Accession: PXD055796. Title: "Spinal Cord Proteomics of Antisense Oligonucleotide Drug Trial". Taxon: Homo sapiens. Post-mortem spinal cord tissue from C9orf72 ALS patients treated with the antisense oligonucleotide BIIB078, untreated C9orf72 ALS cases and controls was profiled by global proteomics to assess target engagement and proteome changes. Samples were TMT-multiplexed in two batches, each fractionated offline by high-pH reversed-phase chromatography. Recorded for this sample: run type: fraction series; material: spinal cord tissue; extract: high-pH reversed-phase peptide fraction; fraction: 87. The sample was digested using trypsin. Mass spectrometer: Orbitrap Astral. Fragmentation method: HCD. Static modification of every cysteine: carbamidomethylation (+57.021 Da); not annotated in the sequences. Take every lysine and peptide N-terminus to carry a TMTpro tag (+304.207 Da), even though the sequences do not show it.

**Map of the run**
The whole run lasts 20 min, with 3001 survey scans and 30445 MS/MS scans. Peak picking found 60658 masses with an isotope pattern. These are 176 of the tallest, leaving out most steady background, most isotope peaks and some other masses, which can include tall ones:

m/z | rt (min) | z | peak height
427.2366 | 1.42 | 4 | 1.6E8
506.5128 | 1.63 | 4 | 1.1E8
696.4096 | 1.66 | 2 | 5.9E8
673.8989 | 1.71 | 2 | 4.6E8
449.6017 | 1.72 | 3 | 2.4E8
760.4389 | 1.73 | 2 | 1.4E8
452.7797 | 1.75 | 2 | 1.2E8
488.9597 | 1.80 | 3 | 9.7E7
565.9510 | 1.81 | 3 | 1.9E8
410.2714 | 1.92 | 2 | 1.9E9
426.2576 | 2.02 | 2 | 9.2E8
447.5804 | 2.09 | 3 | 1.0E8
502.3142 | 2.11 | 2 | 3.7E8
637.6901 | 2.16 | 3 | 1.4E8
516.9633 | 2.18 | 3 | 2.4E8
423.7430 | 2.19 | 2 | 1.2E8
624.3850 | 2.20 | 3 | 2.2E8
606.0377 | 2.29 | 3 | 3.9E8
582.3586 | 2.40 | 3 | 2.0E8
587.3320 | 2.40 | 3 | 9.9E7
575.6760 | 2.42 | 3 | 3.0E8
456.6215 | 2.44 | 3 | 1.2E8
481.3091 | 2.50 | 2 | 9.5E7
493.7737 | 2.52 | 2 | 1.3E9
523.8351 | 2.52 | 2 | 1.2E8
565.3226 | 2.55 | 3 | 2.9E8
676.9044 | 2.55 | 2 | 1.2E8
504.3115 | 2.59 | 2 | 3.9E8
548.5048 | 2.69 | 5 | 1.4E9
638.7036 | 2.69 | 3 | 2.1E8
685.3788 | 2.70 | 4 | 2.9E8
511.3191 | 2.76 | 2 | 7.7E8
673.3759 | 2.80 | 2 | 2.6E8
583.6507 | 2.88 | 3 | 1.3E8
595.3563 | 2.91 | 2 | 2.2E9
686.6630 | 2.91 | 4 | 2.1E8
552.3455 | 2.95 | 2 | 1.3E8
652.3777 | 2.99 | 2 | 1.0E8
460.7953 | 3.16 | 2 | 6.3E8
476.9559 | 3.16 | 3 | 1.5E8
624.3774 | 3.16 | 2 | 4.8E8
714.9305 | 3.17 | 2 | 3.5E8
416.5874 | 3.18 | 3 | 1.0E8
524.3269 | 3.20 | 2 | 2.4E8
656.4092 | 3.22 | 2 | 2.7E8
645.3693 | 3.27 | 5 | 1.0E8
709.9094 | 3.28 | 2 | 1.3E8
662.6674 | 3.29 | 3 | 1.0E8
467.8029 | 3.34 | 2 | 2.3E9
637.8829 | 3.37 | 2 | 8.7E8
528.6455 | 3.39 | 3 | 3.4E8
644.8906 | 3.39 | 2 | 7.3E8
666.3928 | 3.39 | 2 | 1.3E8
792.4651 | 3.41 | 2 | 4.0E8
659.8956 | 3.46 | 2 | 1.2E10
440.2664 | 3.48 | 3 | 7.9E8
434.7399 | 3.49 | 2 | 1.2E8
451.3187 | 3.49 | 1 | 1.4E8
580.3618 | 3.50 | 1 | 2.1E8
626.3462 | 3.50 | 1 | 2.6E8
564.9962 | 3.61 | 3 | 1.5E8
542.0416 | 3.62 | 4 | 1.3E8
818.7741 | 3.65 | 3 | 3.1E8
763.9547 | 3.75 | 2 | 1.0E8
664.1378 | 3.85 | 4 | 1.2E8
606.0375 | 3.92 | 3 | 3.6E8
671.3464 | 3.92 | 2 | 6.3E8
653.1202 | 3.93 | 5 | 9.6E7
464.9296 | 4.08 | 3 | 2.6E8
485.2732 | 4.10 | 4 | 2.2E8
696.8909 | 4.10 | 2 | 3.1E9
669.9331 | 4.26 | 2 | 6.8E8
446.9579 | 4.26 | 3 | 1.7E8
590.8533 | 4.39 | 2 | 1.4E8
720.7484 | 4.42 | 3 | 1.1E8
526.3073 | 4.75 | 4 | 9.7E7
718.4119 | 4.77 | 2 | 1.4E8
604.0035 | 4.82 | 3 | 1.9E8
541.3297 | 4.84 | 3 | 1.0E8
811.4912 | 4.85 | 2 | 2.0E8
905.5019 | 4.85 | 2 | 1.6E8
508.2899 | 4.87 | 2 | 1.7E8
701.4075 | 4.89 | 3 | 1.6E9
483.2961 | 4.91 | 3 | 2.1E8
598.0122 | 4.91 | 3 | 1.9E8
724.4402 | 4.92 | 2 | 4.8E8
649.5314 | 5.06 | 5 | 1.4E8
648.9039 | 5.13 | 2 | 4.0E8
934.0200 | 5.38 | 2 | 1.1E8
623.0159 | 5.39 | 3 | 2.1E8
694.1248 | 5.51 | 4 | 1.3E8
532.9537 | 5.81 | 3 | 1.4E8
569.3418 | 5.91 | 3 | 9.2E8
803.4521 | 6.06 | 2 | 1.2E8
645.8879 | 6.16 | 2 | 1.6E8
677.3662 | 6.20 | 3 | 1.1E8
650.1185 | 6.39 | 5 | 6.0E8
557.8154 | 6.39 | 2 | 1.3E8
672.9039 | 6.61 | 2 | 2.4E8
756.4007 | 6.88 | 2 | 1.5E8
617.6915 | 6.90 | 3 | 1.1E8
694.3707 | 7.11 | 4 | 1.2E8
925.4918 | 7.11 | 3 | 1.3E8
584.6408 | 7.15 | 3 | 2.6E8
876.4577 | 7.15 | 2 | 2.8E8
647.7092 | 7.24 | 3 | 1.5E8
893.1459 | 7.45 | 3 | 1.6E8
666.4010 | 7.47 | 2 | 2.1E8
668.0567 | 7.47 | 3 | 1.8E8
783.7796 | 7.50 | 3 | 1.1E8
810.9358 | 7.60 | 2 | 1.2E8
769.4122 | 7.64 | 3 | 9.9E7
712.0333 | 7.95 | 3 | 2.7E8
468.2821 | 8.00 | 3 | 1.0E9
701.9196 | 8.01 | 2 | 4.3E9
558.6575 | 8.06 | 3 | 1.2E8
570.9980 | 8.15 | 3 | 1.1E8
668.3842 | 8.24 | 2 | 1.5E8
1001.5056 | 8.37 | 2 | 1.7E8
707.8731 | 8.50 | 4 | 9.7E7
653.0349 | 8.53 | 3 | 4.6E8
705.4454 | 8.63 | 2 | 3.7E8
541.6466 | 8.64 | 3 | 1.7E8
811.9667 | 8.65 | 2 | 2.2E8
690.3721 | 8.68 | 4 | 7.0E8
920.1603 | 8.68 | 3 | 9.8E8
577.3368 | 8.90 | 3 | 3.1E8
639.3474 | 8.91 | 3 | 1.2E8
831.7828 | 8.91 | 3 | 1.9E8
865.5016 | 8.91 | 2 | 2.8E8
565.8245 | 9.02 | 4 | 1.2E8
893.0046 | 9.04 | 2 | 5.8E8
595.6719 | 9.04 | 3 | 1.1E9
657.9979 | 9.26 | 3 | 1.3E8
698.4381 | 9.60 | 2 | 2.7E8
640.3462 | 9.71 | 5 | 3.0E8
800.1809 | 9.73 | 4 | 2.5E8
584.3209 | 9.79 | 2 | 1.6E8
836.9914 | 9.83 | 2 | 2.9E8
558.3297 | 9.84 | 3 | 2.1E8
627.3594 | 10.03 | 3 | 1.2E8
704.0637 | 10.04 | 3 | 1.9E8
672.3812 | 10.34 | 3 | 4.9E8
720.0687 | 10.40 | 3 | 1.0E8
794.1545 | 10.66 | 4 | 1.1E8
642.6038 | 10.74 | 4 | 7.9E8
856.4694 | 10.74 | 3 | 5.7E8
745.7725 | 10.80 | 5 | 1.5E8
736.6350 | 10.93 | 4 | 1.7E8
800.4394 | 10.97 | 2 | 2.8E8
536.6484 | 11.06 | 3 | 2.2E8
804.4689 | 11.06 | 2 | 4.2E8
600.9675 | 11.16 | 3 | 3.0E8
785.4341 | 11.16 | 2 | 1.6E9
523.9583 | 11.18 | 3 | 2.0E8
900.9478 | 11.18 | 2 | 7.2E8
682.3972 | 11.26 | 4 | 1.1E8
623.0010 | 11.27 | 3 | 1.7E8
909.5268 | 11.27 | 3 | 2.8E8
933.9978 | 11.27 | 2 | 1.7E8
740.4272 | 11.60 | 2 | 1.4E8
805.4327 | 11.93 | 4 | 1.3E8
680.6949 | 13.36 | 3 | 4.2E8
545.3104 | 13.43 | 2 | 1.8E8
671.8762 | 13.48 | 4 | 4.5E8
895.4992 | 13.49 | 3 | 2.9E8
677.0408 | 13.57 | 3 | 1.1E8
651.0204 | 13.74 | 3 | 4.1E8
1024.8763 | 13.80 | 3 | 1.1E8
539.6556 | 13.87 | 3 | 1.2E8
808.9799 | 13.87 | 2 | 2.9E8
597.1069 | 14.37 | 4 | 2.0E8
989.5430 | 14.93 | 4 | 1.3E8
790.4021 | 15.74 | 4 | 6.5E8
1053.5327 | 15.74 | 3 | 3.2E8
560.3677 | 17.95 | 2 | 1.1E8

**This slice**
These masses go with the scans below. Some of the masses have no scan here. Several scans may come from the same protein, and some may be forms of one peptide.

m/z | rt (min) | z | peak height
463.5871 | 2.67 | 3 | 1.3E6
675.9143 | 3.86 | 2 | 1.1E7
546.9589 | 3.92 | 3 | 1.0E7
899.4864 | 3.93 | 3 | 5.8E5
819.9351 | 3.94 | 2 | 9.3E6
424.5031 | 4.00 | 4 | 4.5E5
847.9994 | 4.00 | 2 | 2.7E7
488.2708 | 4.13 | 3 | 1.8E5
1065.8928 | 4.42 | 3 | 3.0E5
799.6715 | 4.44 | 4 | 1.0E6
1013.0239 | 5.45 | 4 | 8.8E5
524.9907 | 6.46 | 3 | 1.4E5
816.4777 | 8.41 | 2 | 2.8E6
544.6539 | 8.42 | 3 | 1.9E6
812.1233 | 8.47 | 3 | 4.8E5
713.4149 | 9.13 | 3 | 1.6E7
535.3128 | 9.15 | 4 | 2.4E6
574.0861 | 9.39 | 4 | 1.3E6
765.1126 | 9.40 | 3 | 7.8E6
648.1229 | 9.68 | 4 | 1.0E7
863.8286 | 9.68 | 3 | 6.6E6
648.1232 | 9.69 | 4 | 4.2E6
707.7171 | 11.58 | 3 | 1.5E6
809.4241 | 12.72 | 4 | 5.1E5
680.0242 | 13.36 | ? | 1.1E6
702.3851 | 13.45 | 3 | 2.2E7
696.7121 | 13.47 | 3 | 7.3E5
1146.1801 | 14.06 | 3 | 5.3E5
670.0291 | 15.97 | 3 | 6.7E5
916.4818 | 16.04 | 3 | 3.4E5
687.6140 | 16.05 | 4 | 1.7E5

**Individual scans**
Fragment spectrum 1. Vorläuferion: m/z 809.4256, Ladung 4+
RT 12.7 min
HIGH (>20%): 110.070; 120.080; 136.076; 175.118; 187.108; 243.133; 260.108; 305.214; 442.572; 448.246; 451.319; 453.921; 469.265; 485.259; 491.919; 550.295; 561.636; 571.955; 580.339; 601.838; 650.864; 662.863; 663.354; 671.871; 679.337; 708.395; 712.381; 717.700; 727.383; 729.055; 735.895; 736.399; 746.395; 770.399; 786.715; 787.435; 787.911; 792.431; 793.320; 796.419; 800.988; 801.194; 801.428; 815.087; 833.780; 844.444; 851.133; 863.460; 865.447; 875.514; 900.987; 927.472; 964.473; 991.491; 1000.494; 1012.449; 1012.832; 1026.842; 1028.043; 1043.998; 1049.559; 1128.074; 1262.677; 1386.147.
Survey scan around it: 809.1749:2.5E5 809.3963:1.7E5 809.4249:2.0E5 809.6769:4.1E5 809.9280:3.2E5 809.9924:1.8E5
Proposed sequence: HN[+0.9840]QRPTFRQMQLENVSVALEFLDR with an M+1 precursor [about even]; HNQ[+0.9840]RPTFRQMQLENVSVALEFLDR with an M+1 precursor [less likely]; HNQRPTFRQ[+0.9840]MQLENVSVALEFLDR with an M+1 precursor [less likely]
Protein: Filamin-A (FLNA, P21333)
Fragment assignments, assuming the first: H immonium (110.070) | F immonium (120.080) | y1 (175.118) | whole tag (305.214) | b8(3+) (448.246) | y4 (550.295) | b8-18(2+) (662.863) | b8-17(2+) (663.354) | b8(2+) (671.871) | y5 (679.337) | b9-17(2+) (727.383) | b15(3+) (729.055) | b9(2+) (735.895) | b9(2+) isotope (736.399) | y6 (792.431) | b10(2+) (801.428) | y7 (863.460) | b11(2+) (865.447) | y9 (1049.559) | b16-17(2+) (1128.074) | y11 (1262.677)

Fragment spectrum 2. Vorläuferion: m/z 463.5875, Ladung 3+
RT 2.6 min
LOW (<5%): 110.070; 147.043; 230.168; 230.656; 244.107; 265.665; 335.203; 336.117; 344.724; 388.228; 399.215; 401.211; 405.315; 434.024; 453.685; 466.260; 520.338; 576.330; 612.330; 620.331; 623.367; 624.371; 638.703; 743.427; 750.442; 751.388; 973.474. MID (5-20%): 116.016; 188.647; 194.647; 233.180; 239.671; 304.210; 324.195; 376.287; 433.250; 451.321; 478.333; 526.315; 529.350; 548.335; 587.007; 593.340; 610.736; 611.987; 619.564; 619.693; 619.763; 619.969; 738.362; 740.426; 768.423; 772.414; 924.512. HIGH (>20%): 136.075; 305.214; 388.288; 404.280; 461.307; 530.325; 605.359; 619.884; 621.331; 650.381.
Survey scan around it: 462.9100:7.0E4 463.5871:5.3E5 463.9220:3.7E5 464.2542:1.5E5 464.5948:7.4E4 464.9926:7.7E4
Proposed sequence: VGCYGD[-18.0106]K [highly likely]
Protein: Versican core protein (VCAN, P13611)
Fragment assignments: Y immonium (136.075) | y2-18(2+) (265.665) | whole tag (305.214) | a1 (376.287) | b1 (404.280) | y1 (451.321) | b2 (461.307) | y2-18 (530.325) | y2 (548.335) | a3 (593.340) | y3 (605.359) | b3 (621.331) | y4-17 (751.388) | y4 (768.423)

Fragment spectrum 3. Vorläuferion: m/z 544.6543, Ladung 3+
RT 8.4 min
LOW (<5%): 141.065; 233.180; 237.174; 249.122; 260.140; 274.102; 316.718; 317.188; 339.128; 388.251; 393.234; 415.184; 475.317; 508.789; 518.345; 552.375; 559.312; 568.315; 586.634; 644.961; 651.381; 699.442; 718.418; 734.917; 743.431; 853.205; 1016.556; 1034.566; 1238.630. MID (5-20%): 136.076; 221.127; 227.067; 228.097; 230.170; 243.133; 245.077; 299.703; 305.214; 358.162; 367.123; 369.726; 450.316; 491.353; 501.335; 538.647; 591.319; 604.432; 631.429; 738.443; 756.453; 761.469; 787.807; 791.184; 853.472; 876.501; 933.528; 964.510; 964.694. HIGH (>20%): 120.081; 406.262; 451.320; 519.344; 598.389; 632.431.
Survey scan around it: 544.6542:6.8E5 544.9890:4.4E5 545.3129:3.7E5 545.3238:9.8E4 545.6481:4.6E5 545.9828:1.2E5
Proposed sequence: TLLEDGTFK [almost certain]
Protein: NmrA-like family domain-containing protein 1 (NMRAL1, Q9HBL8)
Fragment assignments: F immonium (120.081) | TF-28 internal (221.127) | ED-18 internal (227.067) | LE internal (243.133) | ED internal (245.077) | TF internal (249.122) | DGT internal (274.102) | y2(2+) (299.703) | whole tag (305.214) | LED internal (358.162) | y4-18(2+) (369.726) | b1 (406.262) | LEDG internal (415.184) | y1 (451.320) | a2 (491.353) | b2-18 (501.335) | b2 (519.344) | parent-18(3+) (538.647) | y2 (598.389) | a3 (604.432) | b3 (632.431) | y3 (699.442) | y4-18 (738.443) | y4 (756.453) | b4 (761.469) | y5-18 (853.472) | b5 (876.501) | b6 (933.528) | b7-18 (1016.556) | b7 (1034.566)

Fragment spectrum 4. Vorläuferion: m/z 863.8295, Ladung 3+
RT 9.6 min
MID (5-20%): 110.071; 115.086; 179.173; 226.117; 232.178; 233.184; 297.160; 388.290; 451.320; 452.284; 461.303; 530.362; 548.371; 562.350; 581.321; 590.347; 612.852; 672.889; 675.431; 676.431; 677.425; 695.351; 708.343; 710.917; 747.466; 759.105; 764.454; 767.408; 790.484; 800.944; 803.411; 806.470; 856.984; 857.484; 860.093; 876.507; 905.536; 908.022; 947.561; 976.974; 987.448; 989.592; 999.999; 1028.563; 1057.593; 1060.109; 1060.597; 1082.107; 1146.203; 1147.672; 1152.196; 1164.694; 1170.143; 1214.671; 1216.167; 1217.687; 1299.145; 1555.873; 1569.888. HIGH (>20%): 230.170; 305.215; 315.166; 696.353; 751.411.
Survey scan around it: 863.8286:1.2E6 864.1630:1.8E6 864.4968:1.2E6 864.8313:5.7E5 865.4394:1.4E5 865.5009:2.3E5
Proposed sequence: FEDPKFEVIEKPQA [almost certain]
Protein: ATP synthase peripheral stalk subunit F6, mitochondrial (ATP5PF, P18859)
Fragment assignments: whole tag (305.215) | y3 (315.166) | b1 (452.284) | b2 (581.321) | IEK internal (675.431) | PKF internal (677.425) | b3 (696.353) | y4 (747.466) | b7(2+) (751.411) | b8(2+) (800.944) | PKFE internal (806.470) | b9(2+) (857.484) | y5 (876.507) | PKFEV internal (905.536) | y11(2+) (947.561) | y6 (989.592) | y13-18(2+) (1060.597) | y8 (1217.687)

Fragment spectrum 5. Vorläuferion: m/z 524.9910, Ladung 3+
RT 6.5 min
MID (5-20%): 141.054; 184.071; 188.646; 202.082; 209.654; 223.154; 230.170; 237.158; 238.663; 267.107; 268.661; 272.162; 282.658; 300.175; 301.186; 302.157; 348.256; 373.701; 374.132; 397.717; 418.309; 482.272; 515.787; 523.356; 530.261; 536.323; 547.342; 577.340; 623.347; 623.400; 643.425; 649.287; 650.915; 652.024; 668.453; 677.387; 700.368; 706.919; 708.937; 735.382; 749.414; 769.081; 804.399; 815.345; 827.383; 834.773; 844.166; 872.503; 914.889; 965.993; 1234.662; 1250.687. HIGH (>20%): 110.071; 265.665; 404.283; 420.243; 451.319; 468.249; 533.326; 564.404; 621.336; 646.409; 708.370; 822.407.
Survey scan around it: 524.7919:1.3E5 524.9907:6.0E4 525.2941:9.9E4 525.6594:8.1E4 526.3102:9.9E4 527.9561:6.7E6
Proposed sequence: DLLPEHLK [almost certain]
Protein: Class E basic helix-loop-helix protein 40 (BHLHE40, O14503) (or a close relative)
Fragment assignments: H immonium (110.071) | b1 (420.243) | y1 (451.319) | b2 (533.326) | y2 (564.404) | b3 (646.409) | b5 (872.503)

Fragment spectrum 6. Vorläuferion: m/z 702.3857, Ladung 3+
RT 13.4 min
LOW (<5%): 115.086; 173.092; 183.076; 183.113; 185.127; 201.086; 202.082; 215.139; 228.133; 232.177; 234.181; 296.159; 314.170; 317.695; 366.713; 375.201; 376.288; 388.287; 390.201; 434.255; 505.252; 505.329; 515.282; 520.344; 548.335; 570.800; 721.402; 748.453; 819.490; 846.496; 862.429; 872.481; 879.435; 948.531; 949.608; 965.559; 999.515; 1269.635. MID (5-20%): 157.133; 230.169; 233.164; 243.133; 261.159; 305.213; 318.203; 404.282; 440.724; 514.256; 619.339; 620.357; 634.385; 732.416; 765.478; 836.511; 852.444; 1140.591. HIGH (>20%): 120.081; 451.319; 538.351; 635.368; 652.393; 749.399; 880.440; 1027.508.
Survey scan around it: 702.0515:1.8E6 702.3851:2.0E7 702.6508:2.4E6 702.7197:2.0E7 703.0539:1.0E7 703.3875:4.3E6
Proposed sequence: VTDEMFLEALNSK [almost certain]
Protein: Unconventional myosin-Id (MYO1D, O94832)
Fragment assignments: F immonium (120.081) | AL-28 internal (157.133) | EA-28 internal (173.092) | EA-18 internal (183.076) | AL internal (185.127) | EA internal (201.086) | NS internal (202.082) | LE-28 internal (215.139) | LN internal (228.133) | FL-28 internal (233.164) | LE internal (243.133) | FL internal (261.159) | LEA-18 internal (296.159) | whole tag (305.213) | LEA internal (314.170) | y3-18(2+) (317.695) | a1 (376.288) | FLE internal (390.201) | b1 (404.282) | y1 (451.319) | b2 (505.329) | y2-18 (520.344) | y2 (538.351) | b3 (620.357) | y3-18 (634.385) | y3-17 (635.368) | y3 (652.393) | a4 (721.402) | y4-17 (748.453) | b4 (749.399) | y4 (765.478) | y5-17 (819.490) | y5 (836.511) | a5 (852.444) | b5-18 (862.429) | b5 (880.440) | y6-17 (948.531) | y6 (965.559) | a6 (999.515) | b6 (1027.508) | b7 (1140.591) | b8 (1269.635)

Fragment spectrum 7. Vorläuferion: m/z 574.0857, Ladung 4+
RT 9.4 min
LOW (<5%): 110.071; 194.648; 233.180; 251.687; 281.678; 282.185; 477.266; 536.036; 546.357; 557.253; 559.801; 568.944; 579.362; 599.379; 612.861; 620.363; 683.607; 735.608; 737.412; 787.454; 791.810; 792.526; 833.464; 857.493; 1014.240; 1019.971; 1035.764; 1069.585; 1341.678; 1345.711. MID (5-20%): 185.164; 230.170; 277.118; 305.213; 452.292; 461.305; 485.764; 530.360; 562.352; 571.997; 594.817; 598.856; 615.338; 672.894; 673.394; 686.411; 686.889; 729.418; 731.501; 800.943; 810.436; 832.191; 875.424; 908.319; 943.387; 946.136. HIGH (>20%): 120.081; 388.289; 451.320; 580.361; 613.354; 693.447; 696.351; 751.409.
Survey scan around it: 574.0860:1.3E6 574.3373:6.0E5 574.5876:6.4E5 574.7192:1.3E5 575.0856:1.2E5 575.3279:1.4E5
Relative to scan 4, the neutral mass is about 296.15 Da lighter. The peaks in common include scan 4's b1, b3, b7(2+), b8(2+) and b9(2+). Moved by the same mass: scan 4's y4 to 451.320 (y1 here), y5 to 580.361 (y2 here), y6 to 693.447 (y3 here).
Proposed sequence: FEDPKFEVIEK [almost certain]
Protein: ATP synthase peripheral stalk subunit F6, mitochondrial (ATP5PF, P18859)
Fragment assignments: F immonium (120.081) | FE internal (277.118) | y2-18(2+) (281.678) | whole tag (305.213) | y1 (451.320) | b1 (452.292) | PK internal (530.360) | y2-18 (562.352) | y2 (580.361) | b5(2+) (613.354) | b6(2+) (686.889) | y3 (693.447) | b3 (696.351) | b7(2+) (751.409) | y4 (792.526) | b8(2+) (800.943) | b9(2+) (857.493)

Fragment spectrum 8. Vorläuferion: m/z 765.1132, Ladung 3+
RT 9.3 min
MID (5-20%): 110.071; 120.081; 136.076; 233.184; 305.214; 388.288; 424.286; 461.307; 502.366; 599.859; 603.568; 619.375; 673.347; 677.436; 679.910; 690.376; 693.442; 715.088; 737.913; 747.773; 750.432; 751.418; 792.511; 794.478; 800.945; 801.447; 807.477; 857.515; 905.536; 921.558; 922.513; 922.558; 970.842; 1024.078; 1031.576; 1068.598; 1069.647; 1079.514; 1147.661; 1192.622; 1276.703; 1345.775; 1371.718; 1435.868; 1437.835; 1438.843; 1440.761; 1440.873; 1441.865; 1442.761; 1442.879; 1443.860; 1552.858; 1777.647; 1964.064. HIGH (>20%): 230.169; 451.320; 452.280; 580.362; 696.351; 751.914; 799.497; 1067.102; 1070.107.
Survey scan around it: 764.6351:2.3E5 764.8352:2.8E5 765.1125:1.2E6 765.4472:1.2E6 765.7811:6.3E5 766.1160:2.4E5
The same neutral mass as scan 7, at another charge and at about the same time. Shared peaks include scan 7's b1, b3, b7(2+), b8(2+), y1, y2, y3 and y4.
Proposed sequence: FEDPKFEVIEK [almost certain]
Protein: ATP synthase peripheral stalk subunit F6, mitochondrial (ATP5PF, P18859)
Fragment assignments: F immonium (120.081) | whole tag (305.214) | a1 (424.286) | y1 (451.320) | b1 (452.280) | y2 (580.362) | y3 (693.442) | b3 (696.351) | b7(2+) (751.418) | y4 (792.511) | y8(2+) (799.497) | b8(2+) (800.945) | b8(2+) isotope (801.447) | PKFEV internal (905.536) | y5 (921.558) | y5 isotope (922.558)

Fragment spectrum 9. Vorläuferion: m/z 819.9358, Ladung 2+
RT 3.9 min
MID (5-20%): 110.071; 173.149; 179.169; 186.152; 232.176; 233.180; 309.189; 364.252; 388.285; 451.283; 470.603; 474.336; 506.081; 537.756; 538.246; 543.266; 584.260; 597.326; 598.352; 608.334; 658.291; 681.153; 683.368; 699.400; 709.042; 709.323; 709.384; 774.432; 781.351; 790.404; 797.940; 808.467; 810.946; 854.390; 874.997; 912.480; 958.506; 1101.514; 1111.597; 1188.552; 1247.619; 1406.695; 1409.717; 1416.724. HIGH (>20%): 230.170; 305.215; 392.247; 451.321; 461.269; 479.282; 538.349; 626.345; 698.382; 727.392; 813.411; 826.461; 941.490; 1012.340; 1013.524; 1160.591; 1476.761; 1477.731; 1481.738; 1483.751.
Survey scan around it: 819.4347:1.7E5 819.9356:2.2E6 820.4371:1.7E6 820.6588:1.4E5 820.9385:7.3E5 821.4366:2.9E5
Proposed sequence: SSFTVDCSK [almost certain]
Protein: Filamin-A (FLNA, P21333)
Fragment assignments: whole tag (305.215) | a1 (364.252) | b1 (392.247) | a2 (451.283) | y1 (451.321) | b2-18 (461.269) | b2 (479.282) | y2 (538.349) | a3 (598.352) | b3-18 (608.334) | b3 (626.345) | y3 (698.382) | a4 (699.400) | b4-18 (709.384) | b4 (727.392) | y4 (813.411) | b5 (826.461) | y5 (912.480) | b6 (941.490) | y6 (1013.524) | b7 (1101.514) | y7 (1160.591) | b8 (1188.552) | y8 (1247.619)

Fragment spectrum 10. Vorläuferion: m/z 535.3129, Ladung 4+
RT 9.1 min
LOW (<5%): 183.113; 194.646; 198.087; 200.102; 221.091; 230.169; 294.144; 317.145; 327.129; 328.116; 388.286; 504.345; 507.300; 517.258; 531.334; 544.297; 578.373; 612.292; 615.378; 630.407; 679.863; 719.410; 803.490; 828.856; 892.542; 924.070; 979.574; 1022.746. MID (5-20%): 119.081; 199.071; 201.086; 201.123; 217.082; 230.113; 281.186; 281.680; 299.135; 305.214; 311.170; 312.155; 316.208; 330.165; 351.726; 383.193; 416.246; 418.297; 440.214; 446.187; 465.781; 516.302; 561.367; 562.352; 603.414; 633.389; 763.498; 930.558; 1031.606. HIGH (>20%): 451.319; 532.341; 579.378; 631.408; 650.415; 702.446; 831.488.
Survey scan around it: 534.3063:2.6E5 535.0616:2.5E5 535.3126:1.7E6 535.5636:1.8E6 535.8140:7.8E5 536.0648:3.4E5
Proposed sequence: LNVAEVTQSEIAQK [almost certain]
Protein: Alpha-parvin (PARVA, Q9NVD7)
Fragment assignments: VT-18 internal (183.113) | SE-18 internal (199.071) | AQ internal (200.102) | AE internal (201.086) | VT internal (201.123) | SE internal (217.082) | TQ internal (230.113) | y2-17(2+) (281.680) | TQS-18 internal (299.135) | whole tag (305.214) | EVT-18 internal (312.155) | TQS internal (317.145) | EVT internal (330.165) | b1 (418.297) | TQSE internal (446.187) | y1 (451.319) | a2 (504.345) | b2 (532.341) | y2-18 (561.367) | y2-17 (562.352) | y2 (579.378) | a3 (603.414) | b3 (631.408) | y3-17 (633.389) | y3 (650.415) | b4 (702.446) | y4 (763.498) | a5 (803.490) | b5 (831.488) | y5 (892.542) | b6 (930.558) | y6 (979.574) | b7 (1031.606)

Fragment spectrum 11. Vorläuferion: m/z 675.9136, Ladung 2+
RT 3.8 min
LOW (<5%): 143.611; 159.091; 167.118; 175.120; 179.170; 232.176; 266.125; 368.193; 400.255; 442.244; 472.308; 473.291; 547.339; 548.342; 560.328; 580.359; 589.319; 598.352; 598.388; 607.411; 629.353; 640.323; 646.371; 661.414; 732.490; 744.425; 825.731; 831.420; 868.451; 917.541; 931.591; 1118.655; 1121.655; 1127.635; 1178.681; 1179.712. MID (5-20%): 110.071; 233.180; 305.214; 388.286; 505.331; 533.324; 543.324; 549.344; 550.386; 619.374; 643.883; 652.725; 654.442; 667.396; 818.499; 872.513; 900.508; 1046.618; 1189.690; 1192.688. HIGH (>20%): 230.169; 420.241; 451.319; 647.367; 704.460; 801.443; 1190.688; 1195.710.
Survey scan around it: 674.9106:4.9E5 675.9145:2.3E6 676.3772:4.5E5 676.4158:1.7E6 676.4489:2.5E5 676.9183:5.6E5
Proposed sequence: DLNPGVK [almost certain]
Protein: LIM and cysteine-rich domains protein 1 (LMCD1, Q9NZU5)
Fragment assignments: whole tag (305.214) | NPGV internal (368.193) | b1 (420.241) | y1 (451.319) | a2 (505.331) | b2 (533.324) | y2 (550.386) | y3 (607.411) | a3 (619.374) | b3-18 (629.353) | b3 (647.367) | parent-17(2+) (667.396) | y4 (704.460) | b4 (744.425) | b5 (801.443) | y5 (818.499) | a6 (872.513) | b6 (900.508) | y6 (931.591)

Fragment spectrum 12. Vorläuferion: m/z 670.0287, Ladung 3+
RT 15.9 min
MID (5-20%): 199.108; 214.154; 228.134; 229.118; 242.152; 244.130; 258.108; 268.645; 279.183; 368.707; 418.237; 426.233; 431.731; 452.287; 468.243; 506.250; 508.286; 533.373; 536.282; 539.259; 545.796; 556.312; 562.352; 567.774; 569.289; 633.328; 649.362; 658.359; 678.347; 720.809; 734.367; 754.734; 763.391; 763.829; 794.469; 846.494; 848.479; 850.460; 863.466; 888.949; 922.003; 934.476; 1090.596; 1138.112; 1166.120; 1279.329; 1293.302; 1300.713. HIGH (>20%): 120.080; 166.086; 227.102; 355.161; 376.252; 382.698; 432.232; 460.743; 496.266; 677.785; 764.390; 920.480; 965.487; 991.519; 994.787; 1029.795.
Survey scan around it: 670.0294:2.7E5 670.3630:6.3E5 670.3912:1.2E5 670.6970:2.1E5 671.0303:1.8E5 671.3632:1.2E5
Proposed sequence: ACLDVGAVIATPEQLF [almost certain]
Protein: Versican core protein (VCAN, P13611)
Fragment assignments: F immonium (120.080) | y1 (166.086) | VGA internal (228.134) | PEQ internal (355.161) | b1 (376.252) | PEQL internal (468.243) | a2 (508.286) | b2 (536.282) | y5 (633.328) | b3 (649.362) | y6 (734.367) | b4 (764.390) | b5 (863.466) | b6 (920.480) | b7 (991.519) | b8 (1090.596)

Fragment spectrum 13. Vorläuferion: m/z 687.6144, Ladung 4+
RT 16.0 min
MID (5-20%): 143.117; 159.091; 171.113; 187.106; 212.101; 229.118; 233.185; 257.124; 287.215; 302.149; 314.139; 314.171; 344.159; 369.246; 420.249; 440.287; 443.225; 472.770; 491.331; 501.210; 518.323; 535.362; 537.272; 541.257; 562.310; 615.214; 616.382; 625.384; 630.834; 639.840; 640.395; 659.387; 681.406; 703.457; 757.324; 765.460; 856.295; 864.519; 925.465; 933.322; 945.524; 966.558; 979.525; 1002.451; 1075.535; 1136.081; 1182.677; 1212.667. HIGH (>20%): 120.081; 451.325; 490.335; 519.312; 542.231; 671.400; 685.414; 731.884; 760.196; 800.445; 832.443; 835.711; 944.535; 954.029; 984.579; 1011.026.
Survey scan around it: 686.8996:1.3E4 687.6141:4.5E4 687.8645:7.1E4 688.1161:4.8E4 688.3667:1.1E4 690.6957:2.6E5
Proposed sequence: N[+0.9840]VPTDINFANAVSDALDSFK [highly likely]
Protein: Glycerophosphocholine cholinephosphodiesterase ENPP6 (ENPP6, Q6UWR7)
Fragment assignments: F immonium (120.081) | ANA internal (257.124) | b1 (420.249) | y1 (451.325) | b2 (519.312) | y3 (685.414) | y4 (800.445) | b5 (832.443) | b6 (945.524) | y6-18 (966.558) | y6 (984.579)

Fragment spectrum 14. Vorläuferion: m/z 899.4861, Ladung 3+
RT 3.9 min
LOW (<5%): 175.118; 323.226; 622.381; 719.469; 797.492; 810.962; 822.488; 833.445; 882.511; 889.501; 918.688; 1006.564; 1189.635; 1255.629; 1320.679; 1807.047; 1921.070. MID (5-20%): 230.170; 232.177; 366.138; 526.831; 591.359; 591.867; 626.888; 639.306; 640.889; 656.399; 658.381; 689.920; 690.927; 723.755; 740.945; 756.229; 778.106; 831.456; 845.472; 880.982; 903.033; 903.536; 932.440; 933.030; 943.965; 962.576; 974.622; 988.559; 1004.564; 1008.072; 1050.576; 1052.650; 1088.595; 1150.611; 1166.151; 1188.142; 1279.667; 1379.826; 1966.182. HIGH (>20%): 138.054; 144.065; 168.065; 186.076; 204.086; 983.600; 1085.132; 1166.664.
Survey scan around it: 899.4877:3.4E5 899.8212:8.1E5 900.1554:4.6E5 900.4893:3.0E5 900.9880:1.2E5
Proposed sequence: VKTDEVVTLTPR plus O-linked sugar of composition HexNAc2Hex2 (+730.264 Da), site not determined [highly likely]
Protein: Versican core protein (VCAN, P13611)
Fragment assignments: oxonium HexNAc fragment (138.054) | oxonium HexNAc fragment (144.065) | oxonium HexNAc-2H2O (168.065) | y1 (175.118) | oxonium HexNAc-H2O (186.076) | oxonium HexNAc (204.086) | oxonium HexHexNAc (366.138) | b4(2+) (526.831) | b5(2+) (591.359) | b6(2+) (640.889) | Y1(3+) (723.755) | b8(2+) (740.945) | b9(2+) (797.492) | Y0(2+) (983.600) | b4 (1052.650) | Y1(2+) (1085.132) | b7 (1379.826) | Y0 (1966.182)

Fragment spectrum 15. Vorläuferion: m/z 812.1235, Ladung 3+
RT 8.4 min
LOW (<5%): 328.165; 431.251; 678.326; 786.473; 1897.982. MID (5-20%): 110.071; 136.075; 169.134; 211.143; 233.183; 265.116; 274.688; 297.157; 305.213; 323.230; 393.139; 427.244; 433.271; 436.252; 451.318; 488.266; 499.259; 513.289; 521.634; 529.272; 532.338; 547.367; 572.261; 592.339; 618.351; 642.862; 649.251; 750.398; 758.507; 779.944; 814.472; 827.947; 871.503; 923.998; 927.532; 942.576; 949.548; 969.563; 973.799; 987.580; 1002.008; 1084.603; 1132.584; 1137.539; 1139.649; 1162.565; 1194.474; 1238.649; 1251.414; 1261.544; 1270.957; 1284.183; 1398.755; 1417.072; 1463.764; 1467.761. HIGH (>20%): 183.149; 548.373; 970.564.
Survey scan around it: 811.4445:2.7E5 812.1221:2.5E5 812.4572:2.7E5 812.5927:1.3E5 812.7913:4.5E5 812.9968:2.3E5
Proposed sequence: QQGPVGVNVTYGGDPIPK [almost certain]
Protein: Filamin-A (FLNA, P21333)
Fragment assignments: Y immonium (136.075) | y2(2+) (274.688) | whole tag (305.213) | YGGD internal (393.139) | b1 (433.271) | y1 (451.318) | y2 (548.373) | b3 (618.351) | y4 (758.507) | a5 (786.473) | b5 (814.472) | b6 (871.503) | y7-18 (969.563) | b7 (970.564) | y7 (987.580) | b8 (1084.603)

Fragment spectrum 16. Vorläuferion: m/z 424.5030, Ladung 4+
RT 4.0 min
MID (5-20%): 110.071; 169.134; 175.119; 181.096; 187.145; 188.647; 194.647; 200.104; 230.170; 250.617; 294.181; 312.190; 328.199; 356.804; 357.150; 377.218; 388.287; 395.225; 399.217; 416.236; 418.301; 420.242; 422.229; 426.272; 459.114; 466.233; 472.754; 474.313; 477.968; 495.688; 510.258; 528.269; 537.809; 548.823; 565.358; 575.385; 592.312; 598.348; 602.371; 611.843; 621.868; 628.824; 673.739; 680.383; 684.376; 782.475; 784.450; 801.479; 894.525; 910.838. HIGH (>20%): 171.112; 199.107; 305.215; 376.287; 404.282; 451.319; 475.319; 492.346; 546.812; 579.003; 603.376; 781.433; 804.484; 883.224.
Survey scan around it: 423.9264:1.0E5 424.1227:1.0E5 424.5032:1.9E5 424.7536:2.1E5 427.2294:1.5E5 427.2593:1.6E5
Proposed sequence: VAQPTITDNK [almost certain]
Protein: Filamin-A (FLNA, P21333)
Fragment assignments: PT-28 internal (171.112) | PT-18 internal (181.096) | PT internal (199.107) | AQ internal (200.104) | PTI-18 internal (294.181) | whole tag (305.215) | PTI internal (312.190) | a1 (376.287) | b1 (404.282) | parent-17(4+) (420.242) | y1 (451.319) | b2 (475.319) | y7-18(2+) (537.809) | y7(2+) (546.812) | y2 (565.358) | a3 (575.385) | b3 (603.376) | y3 (680.383) | y4 (781.433) | b5-17 (784.450) | b5 (801.479) | y5 (894.525)

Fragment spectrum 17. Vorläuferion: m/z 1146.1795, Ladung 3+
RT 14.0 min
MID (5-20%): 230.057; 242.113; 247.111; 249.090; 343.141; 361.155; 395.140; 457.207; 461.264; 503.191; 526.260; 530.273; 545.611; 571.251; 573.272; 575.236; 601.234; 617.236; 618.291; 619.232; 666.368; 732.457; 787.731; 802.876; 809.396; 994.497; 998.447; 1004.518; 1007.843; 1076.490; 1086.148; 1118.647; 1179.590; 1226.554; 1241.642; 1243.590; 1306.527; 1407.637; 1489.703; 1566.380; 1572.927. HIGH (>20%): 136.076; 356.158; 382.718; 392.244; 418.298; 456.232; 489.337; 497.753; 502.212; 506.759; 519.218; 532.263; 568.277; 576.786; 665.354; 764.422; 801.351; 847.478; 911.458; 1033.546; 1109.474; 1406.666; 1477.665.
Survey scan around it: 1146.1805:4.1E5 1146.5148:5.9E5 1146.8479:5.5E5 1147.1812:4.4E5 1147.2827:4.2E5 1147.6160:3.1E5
Proposed sequence: SSWVM[+15.9949]TCAYAPSGNYVACGGLDNICSIY [highly likely]
Protein: Guanine nucleotide-binding protein G(I)/G(S)/G(T) subunit beta-1 (GNB1, P62873) (or a close relative)
Fragment assignments: Y immonium (136.076) | PSG internal (242.113) | b1 (392.244) | CAY internal (395.140) | b2-18 (461.264) | DNIC internal (503.191) | PSGNY internal (519.218) | b3 (665.354) | b4 (764.422) | b5 (911.458) | b6-18 (994.497) | b10 (1477.665)

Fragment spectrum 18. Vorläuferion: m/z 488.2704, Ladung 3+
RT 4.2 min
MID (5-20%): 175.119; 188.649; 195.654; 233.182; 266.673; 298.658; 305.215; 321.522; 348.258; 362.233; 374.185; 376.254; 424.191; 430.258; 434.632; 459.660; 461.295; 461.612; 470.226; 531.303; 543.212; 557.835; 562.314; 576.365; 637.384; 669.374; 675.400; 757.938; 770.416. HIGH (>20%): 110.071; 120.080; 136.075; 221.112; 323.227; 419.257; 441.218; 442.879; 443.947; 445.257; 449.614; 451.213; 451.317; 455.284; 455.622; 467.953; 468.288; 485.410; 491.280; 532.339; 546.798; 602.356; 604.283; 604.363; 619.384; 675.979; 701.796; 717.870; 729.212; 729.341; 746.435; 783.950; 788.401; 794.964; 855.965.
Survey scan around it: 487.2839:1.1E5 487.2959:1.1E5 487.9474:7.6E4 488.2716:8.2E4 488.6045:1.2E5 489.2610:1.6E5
Proposed sequence: ADLAAIYHER [almost certain]
Protein: Glycerophosphocholine cholinephosphodiesterase ENPP6 (ENPP6, Q6UWR7)
Fragment assignments: H immonium (110.071) | Y immonium (136.075) | y1 (175.119) | y3(2+) (221.112) | whole tag (305.215) | a1 (348.258) | b1 (376.254) | y3-17 (424.191) | y3 (441.218) | b2 (491.280) | a3 (576.365) | y4 (604.283) | b3 (604.363) | b4 (675.400) | b5 (746.435) | y6 (788.401)

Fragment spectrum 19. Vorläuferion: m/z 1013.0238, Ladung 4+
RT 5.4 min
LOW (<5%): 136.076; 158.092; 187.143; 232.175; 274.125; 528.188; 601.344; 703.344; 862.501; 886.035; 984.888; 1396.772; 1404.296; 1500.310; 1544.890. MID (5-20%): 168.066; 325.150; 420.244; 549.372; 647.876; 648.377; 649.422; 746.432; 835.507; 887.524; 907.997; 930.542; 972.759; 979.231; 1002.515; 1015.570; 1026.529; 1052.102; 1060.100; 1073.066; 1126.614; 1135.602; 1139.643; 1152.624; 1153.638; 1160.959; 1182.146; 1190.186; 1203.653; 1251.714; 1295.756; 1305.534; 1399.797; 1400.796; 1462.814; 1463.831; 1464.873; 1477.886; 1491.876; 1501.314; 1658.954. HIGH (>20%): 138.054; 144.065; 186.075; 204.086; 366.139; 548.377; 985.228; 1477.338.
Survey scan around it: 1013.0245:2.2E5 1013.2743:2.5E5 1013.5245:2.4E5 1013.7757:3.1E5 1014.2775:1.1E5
Proposed sequence: none found

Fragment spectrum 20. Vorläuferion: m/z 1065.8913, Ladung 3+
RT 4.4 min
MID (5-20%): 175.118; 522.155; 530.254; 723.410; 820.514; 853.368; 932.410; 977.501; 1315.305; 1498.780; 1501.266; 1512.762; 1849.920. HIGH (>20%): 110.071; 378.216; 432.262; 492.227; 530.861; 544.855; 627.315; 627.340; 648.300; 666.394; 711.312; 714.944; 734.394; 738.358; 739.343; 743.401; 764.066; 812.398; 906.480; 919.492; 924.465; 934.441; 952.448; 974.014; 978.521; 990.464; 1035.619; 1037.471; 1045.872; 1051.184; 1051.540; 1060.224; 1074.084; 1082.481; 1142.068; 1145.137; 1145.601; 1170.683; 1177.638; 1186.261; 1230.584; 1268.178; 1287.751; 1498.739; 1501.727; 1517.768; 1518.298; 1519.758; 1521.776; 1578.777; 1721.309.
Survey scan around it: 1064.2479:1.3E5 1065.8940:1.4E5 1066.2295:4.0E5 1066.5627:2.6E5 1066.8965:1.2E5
Proposed sequence: KTHIQDNHDGTYTVAYVPDVTGR [almost certain]
Protein: Filamin-A (FLNA, P21333)
Fragment assignments: H immonium (110.071) | y1 (175.118) | y4 (432.262) | y5-17 (530.254) | b4(2+) (544.855) | y6-17 (627.315) | b6(2+) (666.394) | b7(2+) (723.410) | y7 (743.401) | y8 (906.480) | b11-18(2+) (919.492) | y9 (977.501) | y18(2+) (990.464) | b13-18(2+) (1051.540) | parent-17(3+) (1060.224) | b15(2+) (1145.601) | y11 (1177.638) | b17-17(2+) (1268.178) | y14 (1498.739)

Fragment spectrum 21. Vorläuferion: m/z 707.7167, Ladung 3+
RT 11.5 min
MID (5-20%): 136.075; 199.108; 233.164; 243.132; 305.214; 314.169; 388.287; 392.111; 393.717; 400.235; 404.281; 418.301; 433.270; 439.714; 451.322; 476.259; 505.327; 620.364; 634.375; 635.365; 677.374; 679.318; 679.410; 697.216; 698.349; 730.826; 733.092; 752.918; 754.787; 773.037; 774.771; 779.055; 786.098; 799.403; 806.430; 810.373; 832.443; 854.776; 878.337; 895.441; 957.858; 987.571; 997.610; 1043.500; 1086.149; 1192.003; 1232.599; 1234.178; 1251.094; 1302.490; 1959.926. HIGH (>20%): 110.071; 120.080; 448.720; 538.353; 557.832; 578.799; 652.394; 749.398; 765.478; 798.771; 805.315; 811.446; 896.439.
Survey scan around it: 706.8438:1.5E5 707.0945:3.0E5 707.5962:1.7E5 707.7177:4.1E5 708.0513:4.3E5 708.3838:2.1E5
Against scan 6, the neutral mass is about 15.99 Da heavier. The peaks in common include that scan's b1, b2, b3, b4, y1, y2, y3 and y4. Moved by the same mass: scan 6's b5 to 896.439, b6 to 1043.500.
Proposed sequence: VTDEM[+15.9949]FLEALNSK [almost certain]
Protein: Unconventional myosin-Id (MYO1D, O94832)
Fragment assignments: F immonium (120.080) | whole tag (305.214) | LEA internal (314.169) | DEM[+15.9949] internal (392.111) | b1 (404.281) | y1 (451.322) | b2 (505.327) | y2 (538.353) | b3 (620.364) | y3-18 (634.375) | y3-17 (635.365) | y3 (652.394) | b4 (749.398) | y4 (765.478) | b5 (896.439) | b6 (1043.500)

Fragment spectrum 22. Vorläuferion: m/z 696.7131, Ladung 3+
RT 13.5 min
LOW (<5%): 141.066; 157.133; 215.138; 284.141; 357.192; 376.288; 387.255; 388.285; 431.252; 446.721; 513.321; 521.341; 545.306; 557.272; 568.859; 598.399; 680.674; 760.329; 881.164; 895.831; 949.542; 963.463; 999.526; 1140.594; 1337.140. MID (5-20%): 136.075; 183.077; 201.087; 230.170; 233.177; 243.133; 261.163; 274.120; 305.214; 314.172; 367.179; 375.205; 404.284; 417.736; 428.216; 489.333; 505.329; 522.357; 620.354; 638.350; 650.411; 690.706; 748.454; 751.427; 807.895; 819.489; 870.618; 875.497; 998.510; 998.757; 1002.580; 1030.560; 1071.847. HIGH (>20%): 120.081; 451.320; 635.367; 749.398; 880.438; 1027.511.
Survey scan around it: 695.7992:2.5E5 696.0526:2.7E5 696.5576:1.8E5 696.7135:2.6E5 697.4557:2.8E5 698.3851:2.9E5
Against scan 6, the neutral mass is about 17.02 Da lighter. Recurring here: scan 6's b1, b2, b3, b4, b5, b6, b7 and y1. Shifted by that mass: that scan's y3 to 635.367, y4 to 748.454, y5 to 819.489.
Proposed sequence: VTDEMFLEALN[-17.0265]SK [more likely than not]
Protein: Unconventional myosin-Id (MYO1D, O94832), if the peptide is right
Fragment assignments: F immonium (120.081) | EA-18 internal (183.077) | EA internal (201.087) | LE-28 internal (215.138) | LE internal (243.133) | y2-17(2+) (261.163) | whole tag (305.214) | LEA internal (314.172) | a1 (376.288) | b1 (404.284) | y1 (451.320) | b2 (505.329) | b3 (620.354) | y3 (635.367) | parent-18(3+) (690.706) | y4 (748.454) | b4 (749.398) | y5 (819.489) | b5 (880.438) | b6 (1027.511) | b7 (1140.594)

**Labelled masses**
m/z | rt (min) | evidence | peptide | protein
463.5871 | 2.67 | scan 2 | VGCYGD[-18.0106]K | VCAN
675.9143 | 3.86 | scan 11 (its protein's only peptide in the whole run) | DLNPGVK | LMCD1 (rests on one peptide)
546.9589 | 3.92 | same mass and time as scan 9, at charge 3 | SSFTVDCSK | FLNA
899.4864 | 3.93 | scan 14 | VKTDEVVTLTPR with O-linked sugar of composition HexNAc2Hex2 (+730.264 Da) (unlocalised) | VCAN
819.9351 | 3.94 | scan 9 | SSFTVDCSK | FLNA
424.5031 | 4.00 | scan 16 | VAQPTITDNK | FLNA
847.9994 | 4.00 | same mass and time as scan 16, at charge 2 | VAQPTITDNK | FLNA
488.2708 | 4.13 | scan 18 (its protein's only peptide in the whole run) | ADLAAIYHER | ENPP6 (rests on one peptide)
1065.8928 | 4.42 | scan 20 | KTHIQDNHDGTYTVAYVPDVTGR | FLNA
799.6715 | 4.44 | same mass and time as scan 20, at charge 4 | KTHIQDNHDGTYTVAYVPDVTGR | FLNA
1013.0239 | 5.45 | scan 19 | unknown | -
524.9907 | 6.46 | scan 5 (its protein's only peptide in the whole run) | DLLPEHLK | BHLHE40 (or a close relative) (rests on one peptide)
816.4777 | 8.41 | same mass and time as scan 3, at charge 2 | TLLEDGTFK | NMRAL1
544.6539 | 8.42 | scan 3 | TLLEDGTFK | NMRAL1
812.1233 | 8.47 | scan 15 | QQGPVGVNVTYGGDPIPK | FLNA
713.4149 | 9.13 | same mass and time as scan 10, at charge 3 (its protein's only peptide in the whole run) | LNVAEVTQSEIAQK | PARVA (rests on one peptide)
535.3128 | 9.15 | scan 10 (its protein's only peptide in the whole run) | LNVAEVTQSEIAQK | PARVA (rests on one peptide)
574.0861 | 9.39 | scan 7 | FEDPKFEVIEK | ATP5PF
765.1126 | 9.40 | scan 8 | FEDPKFEVIEK | ATP5PF
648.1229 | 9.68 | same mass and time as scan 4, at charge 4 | FEDPKFEVIEKPQA | ATP5PF
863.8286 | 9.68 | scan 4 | FEDPKFEVIEKPQA | ATP5PF
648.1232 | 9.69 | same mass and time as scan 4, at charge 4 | FEDPKFEVIEKPQA | ATP5PF
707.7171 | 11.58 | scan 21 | VTDEM[+15.9949]FLEALNSK | MYO1D
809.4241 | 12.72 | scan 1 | HN[+0.9840]QRPTFRQMQLENVSVALEFLDR with an M+1 precursor (uncertain) | FLNA
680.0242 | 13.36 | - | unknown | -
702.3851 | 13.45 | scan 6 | VTDEMFLEALNSK | MYO1D
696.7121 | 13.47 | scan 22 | VTDEMFLEALN[-17.0265]SK (uncertain) | MYO1D, if the peptide is right
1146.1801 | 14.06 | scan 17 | SSWVM[+15.9949]TCAYAPSGNYVACGGLDNICSIY | GNB1 (or a close relative)
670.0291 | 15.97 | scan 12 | ACLDVGAVIATPEQLF | VCAN
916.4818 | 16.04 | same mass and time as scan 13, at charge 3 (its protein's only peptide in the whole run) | N[+0.9840]VPTDINFANAVSDALDSFK | ENPP6 (rests on one peptide)
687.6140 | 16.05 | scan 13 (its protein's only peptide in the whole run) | N[+0.9840]VPTDINFANAVSDALDSFK | ENPP6 (rests on one peptide)

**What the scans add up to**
- Scans 1, 9, 15, 16 and 20: 5 peptides of Filamin-A (FLNA, P21333). These scans cover residues 93-116, 941-958, 1593-1615, 1815-1824 and 2576-2584 of its 2647 residues.
- Scans 2, 12 and 14: 3 peptides of Versican core protein (VCAN, P13611). These scans cover residues 171-186, 215-221 and 1114-1125 of its 3396 residues.
- Scans 4, 7 and 8: 2 peptides of ATP synthase peripheral stalk subunit F6, mitochondrial (ATP5PF, P18859). These scans cover residues 95-108 of its 108 residues.
- Scans 13 and 18: 2 peptides of Glycerophosphocholine cholinephosphodiesterase ENPP6 (ENPP6, Q6UWR7). These scans cover residues 159-178 and 182-191 of its 440 residues.